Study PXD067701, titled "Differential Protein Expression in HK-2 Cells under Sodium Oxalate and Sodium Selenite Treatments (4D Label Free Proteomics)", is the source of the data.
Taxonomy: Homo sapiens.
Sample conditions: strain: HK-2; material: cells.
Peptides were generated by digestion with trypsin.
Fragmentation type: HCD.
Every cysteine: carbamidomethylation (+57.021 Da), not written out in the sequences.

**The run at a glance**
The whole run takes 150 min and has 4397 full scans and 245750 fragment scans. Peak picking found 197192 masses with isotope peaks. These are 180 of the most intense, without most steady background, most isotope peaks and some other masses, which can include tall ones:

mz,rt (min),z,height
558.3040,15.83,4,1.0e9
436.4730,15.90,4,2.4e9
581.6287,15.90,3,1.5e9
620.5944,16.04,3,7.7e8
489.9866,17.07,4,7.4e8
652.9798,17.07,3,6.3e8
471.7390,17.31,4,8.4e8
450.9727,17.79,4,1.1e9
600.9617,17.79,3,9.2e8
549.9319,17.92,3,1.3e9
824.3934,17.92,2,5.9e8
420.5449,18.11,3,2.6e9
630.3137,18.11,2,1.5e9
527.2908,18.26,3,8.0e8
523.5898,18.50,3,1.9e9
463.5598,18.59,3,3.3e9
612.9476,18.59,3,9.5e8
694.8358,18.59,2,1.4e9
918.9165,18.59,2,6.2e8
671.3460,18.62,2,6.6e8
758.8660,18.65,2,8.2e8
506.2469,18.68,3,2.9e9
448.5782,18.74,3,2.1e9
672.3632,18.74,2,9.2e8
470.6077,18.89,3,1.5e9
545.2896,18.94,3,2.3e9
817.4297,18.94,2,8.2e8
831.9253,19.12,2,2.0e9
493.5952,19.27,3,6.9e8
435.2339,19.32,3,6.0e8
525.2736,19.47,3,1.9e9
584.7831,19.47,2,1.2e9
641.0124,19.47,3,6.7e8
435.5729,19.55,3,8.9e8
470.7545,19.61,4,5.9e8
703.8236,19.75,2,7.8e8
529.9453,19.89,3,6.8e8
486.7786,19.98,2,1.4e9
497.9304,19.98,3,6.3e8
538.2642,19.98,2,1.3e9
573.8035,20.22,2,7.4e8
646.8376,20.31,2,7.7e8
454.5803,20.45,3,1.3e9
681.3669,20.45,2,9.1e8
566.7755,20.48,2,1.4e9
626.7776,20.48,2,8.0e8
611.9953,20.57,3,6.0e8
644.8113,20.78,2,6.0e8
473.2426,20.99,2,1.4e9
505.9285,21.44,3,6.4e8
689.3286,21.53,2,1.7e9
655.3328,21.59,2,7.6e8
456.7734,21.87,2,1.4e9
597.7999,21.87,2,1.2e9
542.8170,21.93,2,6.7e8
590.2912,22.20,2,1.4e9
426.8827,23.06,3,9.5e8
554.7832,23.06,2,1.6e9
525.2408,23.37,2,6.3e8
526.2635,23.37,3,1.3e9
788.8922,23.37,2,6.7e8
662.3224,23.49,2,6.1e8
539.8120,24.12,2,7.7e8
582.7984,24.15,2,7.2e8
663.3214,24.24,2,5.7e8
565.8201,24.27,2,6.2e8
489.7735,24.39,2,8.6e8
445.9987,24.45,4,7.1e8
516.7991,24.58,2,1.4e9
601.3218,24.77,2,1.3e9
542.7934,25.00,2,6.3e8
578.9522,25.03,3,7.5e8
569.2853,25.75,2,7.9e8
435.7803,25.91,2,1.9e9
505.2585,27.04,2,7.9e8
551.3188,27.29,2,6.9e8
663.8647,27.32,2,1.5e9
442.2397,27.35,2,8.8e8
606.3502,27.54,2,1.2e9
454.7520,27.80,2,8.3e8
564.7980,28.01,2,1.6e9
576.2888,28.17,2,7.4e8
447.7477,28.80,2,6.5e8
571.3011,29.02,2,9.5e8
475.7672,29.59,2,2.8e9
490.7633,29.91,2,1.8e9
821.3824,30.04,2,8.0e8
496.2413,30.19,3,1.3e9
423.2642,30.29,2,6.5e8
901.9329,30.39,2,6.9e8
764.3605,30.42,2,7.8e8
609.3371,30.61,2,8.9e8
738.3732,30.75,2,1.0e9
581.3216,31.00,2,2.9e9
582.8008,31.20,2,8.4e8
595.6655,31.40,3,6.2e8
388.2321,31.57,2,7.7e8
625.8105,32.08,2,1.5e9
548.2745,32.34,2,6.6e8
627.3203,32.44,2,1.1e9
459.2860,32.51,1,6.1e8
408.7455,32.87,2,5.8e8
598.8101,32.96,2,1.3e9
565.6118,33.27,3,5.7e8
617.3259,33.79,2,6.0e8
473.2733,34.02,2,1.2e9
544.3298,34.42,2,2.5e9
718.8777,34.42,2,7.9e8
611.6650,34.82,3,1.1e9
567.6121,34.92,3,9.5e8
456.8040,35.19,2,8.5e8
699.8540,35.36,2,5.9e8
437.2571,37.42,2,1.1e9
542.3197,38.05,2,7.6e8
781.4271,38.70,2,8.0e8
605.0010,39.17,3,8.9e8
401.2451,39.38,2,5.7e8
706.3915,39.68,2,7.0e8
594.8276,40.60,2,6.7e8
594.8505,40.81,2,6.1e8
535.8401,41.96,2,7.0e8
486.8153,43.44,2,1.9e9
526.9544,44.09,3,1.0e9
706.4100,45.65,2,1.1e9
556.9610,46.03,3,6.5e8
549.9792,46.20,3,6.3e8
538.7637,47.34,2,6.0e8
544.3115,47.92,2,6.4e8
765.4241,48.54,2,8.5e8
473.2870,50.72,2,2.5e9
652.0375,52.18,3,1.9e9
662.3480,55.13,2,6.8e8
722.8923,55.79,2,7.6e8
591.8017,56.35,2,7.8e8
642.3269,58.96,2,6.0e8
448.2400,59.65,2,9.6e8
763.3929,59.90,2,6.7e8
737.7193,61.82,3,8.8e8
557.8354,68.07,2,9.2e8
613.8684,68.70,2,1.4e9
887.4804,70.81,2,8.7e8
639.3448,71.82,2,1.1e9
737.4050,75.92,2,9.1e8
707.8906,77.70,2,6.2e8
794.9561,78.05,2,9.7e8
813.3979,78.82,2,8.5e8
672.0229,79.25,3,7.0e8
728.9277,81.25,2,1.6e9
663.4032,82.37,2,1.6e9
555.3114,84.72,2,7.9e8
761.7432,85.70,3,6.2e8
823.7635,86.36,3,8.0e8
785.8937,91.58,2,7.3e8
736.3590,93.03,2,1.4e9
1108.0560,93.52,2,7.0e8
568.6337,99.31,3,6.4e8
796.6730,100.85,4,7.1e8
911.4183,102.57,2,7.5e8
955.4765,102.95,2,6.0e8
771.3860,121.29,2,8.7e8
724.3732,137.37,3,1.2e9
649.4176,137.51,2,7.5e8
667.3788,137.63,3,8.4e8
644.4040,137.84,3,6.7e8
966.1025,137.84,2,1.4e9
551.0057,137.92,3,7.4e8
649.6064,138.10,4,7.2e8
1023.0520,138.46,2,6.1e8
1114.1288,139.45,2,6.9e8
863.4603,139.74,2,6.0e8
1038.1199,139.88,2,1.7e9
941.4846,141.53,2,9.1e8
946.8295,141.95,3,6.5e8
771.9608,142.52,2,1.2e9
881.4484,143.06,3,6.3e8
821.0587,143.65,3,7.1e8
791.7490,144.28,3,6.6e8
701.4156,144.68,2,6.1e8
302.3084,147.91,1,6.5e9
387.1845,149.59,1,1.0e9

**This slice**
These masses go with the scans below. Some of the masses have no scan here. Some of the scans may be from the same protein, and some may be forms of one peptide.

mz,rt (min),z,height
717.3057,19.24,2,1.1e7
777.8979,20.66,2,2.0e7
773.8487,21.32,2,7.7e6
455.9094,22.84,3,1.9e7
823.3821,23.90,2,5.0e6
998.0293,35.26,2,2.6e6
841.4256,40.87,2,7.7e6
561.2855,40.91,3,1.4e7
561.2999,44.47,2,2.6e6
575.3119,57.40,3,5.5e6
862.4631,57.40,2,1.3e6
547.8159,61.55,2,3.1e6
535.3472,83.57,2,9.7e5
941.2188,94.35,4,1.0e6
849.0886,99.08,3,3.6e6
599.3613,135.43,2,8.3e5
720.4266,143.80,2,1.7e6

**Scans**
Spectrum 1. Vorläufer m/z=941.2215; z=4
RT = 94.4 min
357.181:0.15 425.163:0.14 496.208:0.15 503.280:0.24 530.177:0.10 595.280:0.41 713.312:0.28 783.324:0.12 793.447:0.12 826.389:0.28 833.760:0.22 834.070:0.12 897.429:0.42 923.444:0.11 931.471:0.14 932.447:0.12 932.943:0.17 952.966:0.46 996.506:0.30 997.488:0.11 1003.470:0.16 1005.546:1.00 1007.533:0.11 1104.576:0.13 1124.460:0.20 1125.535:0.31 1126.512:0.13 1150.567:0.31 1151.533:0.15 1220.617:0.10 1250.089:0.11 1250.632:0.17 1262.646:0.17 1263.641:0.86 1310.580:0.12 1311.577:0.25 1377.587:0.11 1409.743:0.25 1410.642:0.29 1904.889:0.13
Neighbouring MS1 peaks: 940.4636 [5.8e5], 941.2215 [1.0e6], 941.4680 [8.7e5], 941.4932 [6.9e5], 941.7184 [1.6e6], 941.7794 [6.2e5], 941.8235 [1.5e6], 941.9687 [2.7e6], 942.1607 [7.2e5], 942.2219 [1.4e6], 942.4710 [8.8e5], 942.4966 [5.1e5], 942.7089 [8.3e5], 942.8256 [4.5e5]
What it could be:
1. GTNVMVTHYFLPPDDAVPSDDDLGTVPDYNQLKK - 0.60
Interpreted peaks:
y6: 793.45
y8: 1005.55
y8²⁺: 503.28
y17: 1904.89
y17²⁺: 952.97
y23²⁺: 1250.09
b9: 1003.47
b11: 1263.64
int. PPDDA: 496.21
int. PSDDD: 530.18

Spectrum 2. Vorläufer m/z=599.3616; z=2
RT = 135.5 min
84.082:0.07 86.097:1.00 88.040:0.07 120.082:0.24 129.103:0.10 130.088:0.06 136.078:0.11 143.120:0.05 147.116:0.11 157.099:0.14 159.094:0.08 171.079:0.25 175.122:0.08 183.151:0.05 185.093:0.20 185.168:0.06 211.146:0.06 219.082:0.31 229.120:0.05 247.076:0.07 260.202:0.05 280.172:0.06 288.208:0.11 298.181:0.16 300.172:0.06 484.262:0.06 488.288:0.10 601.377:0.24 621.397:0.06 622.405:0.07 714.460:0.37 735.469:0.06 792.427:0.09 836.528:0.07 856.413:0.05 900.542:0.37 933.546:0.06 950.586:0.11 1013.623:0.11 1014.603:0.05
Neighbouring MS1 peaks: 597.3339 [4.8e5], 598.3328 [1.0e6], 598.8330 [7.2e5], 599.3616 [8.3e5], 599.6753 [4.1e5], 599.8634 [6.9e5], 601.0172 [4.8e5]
What it could be:
1. SPLWLLAELR - 0.99
Interpreted peaks:
y1: 175.12
y2: 288.21
y4: 488.29
y5: 601.38
y6: 714.46
y7: 900.54
y8: 1013.62
b2: 185.09
b3: 298.18
b4: 484.26
b3-H2O: 280.17
a2: 157.10
int. PL-CO: 183.15
int. PL: 211.15
int. LW: 300.17
immonium L/I: 86.10
immonium W: 159.09

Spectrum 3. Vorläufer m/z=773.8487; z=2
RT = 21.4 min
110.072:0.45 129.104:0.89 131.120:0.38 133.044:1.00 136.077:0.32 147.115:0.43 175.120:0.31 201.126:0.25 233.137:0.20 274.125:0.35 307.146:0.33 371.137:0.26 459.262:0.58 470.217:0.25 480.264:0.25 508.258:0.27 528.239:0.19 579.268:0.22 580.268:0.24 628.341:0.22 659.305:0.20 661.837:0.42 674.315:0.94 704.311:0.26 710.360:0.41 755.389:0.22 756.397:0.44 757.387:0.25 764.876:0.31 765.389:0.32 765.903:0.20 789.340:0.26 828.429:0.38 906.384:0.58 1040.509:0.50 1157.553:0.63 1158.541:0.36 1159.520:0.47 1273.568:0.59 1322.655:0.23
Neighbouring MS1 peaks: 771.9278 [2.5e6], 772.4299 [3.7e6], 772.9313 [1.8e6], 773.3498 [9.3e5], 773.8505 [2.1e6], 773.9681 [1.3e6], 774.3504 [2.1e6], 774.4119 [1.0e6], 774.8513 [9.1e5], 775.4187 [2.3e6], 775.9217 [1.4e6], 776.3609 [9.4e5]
What it could be:
1. ICGGPGVSDAYYCK - 0.90
Interpreted peaks:
y1: 147.12
y2: 307.15
y3: 470.22
y5: 704.31
y7: 906.38
y10: 1159.52
y10²⁺: 580.27
y12: 1273.57
b2: 274.13
y1-H2O: 129.10
immonium C(cam): 133.04
immonium Y: 136.08

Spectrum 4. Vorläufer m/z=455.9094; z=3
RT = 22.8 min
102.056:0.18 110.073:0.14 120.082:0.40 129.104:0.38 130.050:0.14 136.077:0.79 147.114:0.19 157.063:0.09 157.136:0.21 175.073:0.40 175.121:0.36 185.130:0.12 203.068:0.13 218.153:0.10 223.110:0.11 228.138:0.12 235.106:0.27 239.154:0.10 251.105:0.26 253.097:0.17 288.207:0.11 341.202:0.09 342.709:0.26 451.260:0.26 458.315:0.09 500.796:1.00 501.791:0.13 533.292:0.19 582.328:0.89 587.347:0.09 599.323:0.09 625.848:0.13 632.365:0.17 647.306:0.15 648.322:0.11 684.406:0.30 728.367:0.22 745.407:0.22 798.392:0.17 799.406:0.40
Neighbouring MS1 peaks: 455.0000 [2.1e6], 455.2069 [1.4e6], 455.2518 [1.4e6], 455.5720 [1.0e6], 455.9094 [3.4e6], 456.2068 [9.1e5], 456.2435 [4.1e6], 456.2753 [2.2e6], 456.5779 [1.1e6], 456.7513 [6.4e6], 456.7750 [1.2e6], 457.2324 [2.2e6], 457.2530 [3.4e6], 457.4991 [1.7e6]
What it could be:
1. DSYVRPCTLVR - 0.99
Interpreted peaks:
y1: 175.12
y6: 745.41
y7²⁺: 451.26
y8²⁺: 500.80
y9²⁺: 582.33
y10²⁺: 625.85
b2: 203.07
a2: 175.07
int. SY-CO: 223.11
int. SY: 251.11
immonium Y: 136.08

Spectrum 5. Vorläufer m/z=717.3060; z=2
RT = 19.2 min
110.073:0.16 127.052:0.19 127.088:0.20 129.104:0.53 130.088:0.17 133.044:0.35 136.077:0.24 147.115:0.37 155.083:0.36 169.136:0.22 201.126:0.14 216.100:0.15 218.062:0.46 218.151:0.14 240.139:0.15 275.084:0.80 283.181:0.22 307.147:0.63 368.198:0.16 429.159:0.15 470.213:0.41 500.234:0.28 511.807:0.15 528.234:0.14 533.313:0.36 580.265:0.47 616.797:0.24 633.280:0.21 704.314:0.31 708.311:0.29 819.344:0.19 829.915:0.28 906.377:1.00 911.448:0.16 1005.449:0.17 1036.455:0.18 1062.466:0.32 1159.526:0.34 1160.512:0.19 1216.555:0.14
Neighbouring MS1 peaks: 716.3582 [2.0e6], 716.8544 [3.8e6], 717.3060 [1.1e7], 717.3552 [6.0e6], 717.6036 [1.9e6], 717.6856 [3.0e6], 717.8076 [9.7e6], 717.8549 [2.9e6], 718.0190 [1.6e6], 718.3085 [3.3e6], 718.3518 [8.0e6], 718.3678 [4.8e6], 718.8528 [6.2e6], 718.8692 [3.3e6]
Against scan 3, this peptide measures about 113.09 Da lighter. Shared peaks include that scan's y1, y2, y3, y5, y7, y10 and y10²⁺.
What it could be:
1. CGGPGVSDAYYCK - 0.99
Interpreted peaks:
y1: 147.12
y2: 307.15
y3: 470.21
y4: 633.28
y5: 704.31
y6: 819.34
y7: 906.38
y8: 1005.45
y9: 1062.47
y10: 1159.53
y10²⁺: 580.27
y11: 1216.56
b2: 218.06
b3: 275.08
b5: 429.16
b6: 528.23
y1-H2O: 129.10
y1-NH3: 130.09
a1: 133.04
a6: 500.23
int. GP-CO: 127.09
int. GP: 155.08
immonium Y: 136.08

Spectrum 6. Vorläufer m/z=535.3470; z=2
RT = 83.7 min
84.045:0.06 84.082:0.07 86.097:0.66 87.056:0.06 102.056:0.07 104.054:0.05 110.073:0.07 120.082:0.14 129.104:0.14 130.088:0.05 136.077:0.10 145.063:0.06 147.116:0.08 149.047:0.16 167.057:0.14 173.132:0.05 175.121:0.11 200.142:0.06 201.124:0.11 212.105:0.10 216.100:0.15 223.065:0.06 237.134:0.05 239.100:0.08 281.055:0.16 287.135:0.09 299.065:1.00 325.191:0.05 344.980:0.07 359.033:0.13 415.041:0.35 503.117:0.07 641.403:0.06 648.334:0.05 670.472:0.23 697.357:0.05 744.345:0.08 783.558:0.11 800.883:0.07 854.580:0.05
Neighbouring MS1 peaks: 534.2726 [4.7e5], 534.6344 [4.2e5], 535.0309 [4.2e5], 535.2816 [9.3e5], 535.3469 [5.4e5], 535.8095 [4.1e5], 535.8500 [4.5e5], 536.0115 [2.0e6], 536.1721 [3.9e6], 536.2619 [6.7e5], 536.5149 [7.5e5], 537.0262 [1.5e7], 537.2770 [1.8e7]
What it could be:
1. SGAALGVLILR - 0.99
Interpreted peaks:
y1: 175.12
y6: 670.47
y7: 783.56
y8: 854.58
b2: 145.06
b3: 216.10
b4: 287.14
immonium L/I: 86.10

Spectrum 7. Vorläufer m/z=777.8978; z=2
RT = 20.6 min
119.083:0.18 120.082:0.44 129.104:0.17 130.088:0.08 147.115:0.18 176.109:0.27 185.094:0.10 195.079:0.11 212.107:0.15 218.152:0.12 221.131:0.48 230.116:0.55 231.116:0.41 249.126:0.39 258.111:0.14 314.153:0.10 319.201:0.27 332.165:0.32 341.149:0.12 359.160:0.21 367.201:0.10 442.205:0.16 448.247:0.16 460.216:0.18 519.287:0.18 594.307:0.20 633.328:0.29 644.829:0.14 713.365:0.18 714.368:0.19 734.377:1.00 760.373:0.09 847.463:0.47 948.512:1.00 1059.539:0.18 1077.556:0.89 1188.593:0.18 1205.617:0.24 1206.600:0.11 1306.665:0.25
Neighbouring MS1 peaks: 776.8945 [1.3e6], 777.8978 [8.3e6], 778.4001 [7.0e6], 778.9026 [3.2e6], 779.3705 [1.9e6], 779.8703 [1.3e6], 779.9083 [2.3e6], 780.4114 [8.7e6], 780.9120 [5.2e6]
What it could be:
1. FTTQETITNAETAK - 0.99
Interpreted peaks:
y1: 147.12
y2: 218.15
y3: 319.20
y4: 448.25
y5: 519.29
y6: 633.33
y7: 734.38
y8: 847.46
y9: 948.51
y10: 1077.56
y11: 1205.62
y12: 1306.67
b2: 249.13
y1-H2O: 129.10
y1-NH3: 130.09
y10-H2O: 1059.54
y11-NH3: 1188.59
y11-H2O²⁺: 594.31
y12-H2O²⁺: 644.83
b2-H2O: 231.12
b3-H2O: 332.17
a2: 221.13
int. TQ-H2O: 212.11
int. TQ: 230.12
int. QE: 258.11
int. TQE-H2O: 341.15
int. TQE: 359.16
immonium F: 120.08

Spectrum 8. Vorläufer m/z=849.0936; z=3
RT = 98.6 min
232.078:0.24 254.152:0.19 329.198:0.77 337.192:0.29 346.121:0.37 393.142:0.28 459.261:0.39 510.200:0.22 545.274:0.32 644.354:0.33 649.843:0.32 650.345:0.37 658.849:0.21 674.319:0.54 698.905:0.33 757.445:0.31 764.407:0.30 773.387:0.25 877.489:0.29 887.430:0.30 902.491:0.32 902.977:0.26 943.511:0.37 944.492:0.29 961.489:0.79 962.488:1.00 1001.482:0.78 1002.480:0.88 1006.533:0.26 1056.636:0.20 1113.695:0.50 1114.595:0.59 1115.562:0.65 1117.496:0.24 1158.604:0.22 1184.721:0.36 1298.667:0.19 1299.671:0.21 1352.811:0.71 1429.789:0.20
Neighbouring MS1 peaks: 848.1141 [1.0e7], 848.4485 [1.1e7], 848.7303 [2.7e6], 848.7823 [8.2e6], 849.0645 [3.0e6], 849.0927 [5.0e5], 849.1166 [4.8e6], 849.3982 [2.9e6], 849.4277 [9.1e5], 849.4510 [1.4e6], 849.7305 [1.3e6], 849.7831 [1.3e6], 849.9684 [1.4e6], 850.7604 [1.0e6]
What it could be:
1. DIYDLKDQIQDVEGRYM[Oxidation]QGLK picked at isotope +2 - 0.20
2. DIYDLKDQIQDVEGRYM[Oxidation]Q[Deamidated]GLK picked at isotope +1 - 0.20
3. AEAMQEASEAVPSGMLSVLGQPQSK - 0.05
4. DIYDLKDQIQ[Deamidated]DVEGRYM[Oxidation]QGLK picked at isotope +1 - 0.05
Interpreted peaks for the first candidate:
y16²⁺: 962.49
b11²⁺: 674.32

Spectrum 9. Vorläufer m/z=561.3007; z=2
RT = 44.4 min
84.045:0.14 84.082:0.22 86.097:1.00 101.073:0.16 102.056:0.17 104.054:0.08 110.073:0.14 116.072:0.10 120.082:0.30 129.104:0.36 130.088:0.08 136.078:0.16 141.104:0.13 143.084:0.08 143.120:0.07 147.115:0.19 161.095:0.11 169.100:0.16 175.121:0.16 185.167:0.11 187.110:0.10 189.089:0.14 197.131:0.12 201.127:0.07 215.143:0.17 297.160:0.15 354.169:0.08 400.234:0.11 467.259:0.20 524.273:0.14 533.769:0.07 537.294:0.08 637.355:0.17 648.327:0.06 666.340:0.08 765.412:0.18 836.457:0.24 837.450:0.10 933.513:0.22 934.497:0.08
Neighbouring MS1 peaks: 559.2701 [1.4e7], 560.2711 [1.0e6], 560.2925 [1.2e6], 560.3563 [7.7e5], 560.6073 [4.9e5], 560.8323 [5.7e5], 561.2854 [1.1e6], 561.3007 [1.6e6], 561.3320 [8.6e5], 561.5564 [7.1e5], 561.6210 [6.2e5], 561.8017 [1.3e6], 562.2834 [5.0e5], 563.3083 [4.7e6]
What it could be:
1. STPAQLAFMR - 0.99
Interpreted peaks:
y1: 175.12
y4: 524.27
y5: 637.36
y6: 765.41
y7: 836.46
y8: 933.51
y8²⁺: 467.26
b2: 189.09
a2: 161.10
int. PA-CO: 141.10
int. PA: 169.10
int. PAQ: 297.16
immonium Q-NH3: 84.05
immonium L/I: 86.10
immonium Q: 101.07
immonium M: 104.05
immonium F: 120.08

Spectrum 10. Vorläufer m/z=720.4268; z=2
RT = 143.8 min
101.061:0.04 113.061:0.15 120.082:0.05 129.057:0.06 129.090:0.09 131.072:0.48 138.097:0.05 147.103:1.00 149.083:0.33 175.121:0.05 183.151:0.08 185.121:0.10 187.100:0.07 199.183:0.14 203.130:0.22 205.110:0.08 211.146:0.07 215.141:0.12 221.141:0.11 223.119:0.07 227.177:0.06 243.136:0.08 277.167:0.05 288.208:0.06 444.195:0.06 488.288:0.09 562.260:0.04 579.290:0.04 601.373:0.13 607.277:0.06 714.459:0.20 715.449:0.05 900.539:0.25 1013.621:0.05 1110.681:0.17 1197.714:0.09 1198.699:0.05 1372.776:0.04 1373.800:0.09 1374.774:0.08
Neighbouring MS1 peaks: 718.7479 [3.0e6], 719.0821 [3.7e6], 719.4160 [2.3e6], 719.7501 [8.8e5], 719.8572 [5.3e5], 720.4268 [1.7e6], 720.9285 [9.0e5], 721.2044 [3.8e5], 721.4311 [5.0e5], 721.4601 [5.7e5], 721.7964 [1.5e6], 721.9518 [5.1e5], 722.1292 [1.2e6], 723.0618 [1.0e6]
Relative to scan 2, this peptide measures about 242.13 Da heavier. Recurring here: that scan's y1, y2, y4, y5, y6, y7 and y8.
What it could be:
1. ELSPLWLLAELR - 0.99
Interpreted peaks:
y1: 175.12
y2: 288.21
y4: 488.29
y5: 601.37
y6: 714.46
y7: 900.54
y8: 1013.62
y9: 1110.68
y10: 1197.71
b2: 243.14
a2: 215.14

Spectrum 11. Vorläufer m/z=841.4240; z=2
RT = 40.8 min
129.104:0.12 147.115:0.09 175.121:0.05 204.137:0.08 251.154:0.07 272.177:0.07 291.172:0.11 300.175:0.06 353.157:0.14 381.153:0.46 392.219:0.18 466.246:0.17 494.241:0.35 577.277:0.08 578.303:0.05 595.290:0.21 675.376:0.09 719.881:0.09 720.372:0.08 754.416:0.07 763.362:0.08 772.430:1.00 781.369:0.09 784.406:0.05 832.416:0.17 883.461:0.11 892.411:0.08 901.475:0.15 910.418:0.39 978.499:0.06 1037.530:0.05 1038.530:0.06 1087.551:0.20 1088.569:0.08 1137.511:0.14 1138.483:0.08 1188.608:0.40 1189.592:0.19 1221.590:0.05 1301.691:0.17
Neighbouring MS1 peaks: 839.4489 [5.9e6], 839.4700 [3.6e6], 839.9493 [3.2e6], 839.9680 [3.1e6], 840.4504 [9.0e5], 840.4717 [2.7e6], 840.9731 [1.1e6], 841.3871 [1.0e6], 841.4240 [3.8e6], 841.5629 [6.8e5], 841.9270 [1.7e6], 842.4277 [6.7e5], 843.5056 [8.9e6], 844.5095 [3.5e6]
What it could be:
1. DGAHLTWEPPSVTSGK - 0.99
Interpreted peaks:
y1: 147.12
y2: 204.14
y3: 291.17
y4: 392.22
y7: 675.38
y8: 772.43
y9: 901.48
y10: 1087.55
y11: 1188.61
y12: 1301.69
y13²⁺: 719.88
b4: 381.15
b5: 494.24
b6: 595.29
b7: 781.37
b8: 910.42
y1-H2O: 129.10
y8-H2O: 754.42
y9-H2O: 883.46
b6-H2O: 577.28
b7-H2O: 763.36
b8-H2O: 892.41
a5: 466.25
prec-H2O²⁺: 832.42
int. HL: 251.15

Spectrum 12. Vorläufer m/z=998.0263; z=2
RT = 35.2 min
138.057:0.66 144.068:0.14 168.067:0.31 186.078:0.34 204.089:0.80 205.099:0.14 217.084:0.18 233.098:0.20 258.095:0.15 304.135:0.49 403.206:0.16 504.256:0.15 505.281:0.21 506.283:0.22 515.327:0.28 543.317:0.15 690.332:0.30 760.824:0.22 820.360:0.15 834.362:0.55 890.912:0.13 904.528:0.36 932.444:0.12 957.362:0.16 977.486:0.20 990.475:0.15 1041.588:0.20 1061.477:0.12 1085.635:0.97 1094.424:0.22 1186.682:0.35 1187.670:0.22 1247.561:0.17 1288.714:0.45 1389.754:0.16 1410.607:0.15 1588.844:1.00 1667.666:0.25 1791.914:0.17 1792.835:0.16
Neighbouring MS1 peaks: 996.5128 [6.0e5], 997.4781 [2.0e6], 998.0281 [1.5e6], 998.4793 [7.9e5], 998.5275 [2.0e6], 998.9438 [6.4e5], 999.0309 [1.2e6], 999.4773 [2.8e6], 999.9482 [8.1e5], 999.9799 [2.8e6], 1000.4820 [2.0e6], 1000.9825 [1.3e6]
What it could be: no reliable match

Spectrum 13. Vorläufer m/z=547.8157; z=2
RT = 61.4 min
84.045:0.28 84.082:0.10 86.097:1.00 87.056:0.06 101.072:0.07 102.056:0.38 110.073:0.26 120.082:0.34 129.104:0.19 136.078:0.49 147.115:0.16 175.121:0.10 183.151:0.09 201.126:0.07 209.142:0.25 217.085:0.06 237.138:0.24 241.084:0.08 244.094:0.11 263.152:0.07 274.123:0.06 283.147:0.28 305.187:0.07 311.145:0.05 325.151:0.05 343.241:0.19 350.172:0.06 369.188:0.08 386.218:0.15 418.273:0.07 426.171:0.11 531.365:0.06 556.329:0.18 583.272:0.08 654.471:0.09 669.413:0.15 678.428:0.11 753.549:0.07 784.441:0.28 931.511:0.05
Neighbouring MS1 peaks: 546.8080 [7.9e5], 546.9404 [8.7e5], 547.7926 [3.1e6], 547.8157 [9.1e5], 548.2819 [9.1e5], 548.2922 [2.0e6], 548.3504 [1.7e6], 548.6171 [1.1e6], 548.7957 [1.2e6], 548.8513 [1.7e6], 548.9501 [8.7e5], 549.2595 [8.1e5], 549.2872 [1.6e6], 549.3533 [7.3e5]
What it could be:
1. ESSLFIIASK - 0.85
Interpreted peaks:
y1: 147.12
y3: 305.19
y4: 418.27
y6: 678.43
b2: 217.09
y1-H2O: 129.10
a1: 102.06
immonium E-H2O: 84.05
immonium K-NH3: 84.08
immonium L/I: 86.10
immonium F: 120.08

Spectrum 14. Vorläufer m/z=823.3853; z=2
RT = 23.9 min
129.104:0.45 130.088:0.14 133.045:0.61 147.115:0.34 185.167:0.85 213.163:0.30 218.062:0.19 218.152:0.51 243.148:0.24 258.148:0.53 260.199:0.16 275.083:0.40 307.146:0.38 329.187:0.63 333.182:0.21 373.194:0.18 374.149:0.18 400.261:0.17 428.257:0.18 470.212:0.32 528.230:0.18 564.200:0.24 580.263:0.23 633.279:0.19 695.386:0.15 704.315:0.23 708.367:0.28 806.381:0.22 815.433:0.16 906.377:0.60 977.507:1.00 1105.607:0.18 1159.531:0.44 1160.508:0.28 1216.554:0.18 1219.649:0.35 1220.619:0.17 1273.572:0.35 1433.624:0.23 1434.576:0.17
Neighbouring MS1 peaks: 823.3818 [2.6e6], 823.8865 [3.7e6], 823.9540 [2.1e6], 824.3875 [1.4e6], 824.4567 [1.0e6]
Compared with scan 3, the neutral mass is about 99.07 Da heavier. Recurring here: that scan's y1, y2, y3, y5, y7, y10, y10²⁺ and y12. Moved by the same mass: that scan's b2 to 373.19 (b3 here).
What it could be:
1. VICGGPGVSDAYYCK - 0.99
Interpreted peaks:
y1: 147.12
y2: 307.15
y3: 470.21
y4: 633.28
y5: 704.32
y7: 906.38
y10: 1159.53
y10²⁺: 580.26
y11: 1216.55
y12: 1273.57
b2: 213.16
b3: 373.19
y1-H2O: 129.10
y1-NH3: 130.09
a2: 185.17
int. CGG: 275.08
immonium C(cam): 133.05

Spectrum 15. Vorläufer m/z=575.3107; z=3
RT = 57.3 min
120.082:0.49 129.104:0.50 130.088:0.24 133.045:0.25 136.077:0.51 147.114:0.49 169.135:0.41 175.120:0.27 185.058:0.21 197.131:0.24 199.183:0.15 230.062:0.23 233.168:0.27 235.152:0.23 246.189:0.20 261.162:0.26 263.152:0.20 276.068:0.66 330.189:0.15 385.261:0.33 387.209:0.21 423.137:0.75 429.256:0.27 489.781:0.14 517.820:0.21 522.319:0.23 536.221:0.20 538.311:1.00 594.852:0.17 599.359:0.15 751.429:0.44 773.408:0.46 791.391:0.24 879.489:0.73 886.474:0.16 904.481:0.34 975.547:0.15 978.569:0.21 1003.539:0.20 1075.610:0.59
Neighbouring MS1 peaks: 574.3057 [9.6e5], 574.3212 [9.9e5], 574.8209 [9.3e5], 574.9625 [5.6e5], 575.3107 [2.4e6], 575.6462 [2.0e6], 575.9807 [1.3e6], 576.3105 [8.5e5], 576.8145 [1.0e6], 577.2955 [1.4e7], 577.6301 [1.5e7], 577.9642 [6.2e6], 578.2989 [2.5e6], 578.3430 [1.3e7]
What it could be:
1. CDFLIPVQTQHPIR - 0.99
Interpreted peaks:
y1: 175.12
y3: 385.26
y4: 522.32
y6: 751.43
y7: 879.49
y8²⁺: 489.78
y9: 1075.61
y9²⁺: 538.31
y10²⁺: 594.85
b2: 276.07
b3: 423.14
b4: 536.22
a1: 133.05
int. PV-CO: 169.14
int. PV: 197.13
int. FL-CO: 233.17
int. FL: 261.16
immonium F: 120.08

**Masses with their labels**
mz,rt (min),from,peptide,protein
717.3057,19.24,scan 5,CGGPGVSDAYYCK,PHF5A
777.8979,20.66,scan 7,FTTQETITNAETAK,GPI
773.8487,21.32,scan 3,ICGGPGVSDAYYCK,PHF5A
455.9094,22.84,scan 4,DSYVRPCTLVR,PHF5A
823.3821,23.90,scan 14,VICGGPGVSDAYYCK,PHF5A
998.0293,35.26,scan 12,no label,-
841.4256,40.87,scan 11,DGAHLTWEPPSVTSGK,HCFC1
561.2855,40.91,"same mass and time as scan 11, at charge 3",DGAHLTWEPPSVTSGK,HCFC1
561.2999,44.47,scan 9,STPAQLAFMR,HCFC1
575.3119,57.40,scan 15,CDFLIPVQTQHPIR,GPI
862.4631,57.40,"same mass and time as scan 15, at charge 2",CDFLIPVQTQHPIR,GPI
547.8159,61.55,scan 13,ESSLFIIASK,GPI
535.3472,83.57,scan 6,SGAALGVLILR,STK11IP
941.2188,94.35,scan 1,GTNVMVTHYFLPPDDAVPSDDDLGTVPDYNQLKK (uncertain),"HCFC1, if the peptide is right"
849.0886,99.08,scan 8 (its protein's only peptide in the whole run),DIYDLKDQIQDVEGRYM[Oxidation]QGLK picked at isotope +2 (only a guess),"LRRFIP2, if the peptide is right (rests on one peptide)"
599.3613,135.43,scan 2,SPLWLLAELR,STK11IP
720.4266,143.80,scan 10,ELSPLWLLAELR,STK11IP

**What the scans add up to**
- Scans 2, 6 and 10: 3 peptides of Serine/threonine-protein kinase 11-interacting protein (STK11IP, Q8N1F8). These scans cover residues 230-240 and 271-282 of its 1088 residues.
- Scans 3, 4, 5 and 14: 4 peptides of PHD finger-like domain-containing protein 5A (PHF5A, Q7RTV0). These scans cover residues 34-44 and 59-73 of its 110 residues.
- Scans 7, 13 and 15: 3 peptides of Glucose-6-phosphate isomerase (GPI, P06744). These scans cover residues 202-211, 213-226 and 404-417 of its 558 residues.
- Scans 9 and 11: 2 peptides of Host cell factor 1 (HCFC1, P51610). These scans cover residues 1904-1919 and 1941-1950 of its 2035 residues. Scan 1 may belong here too.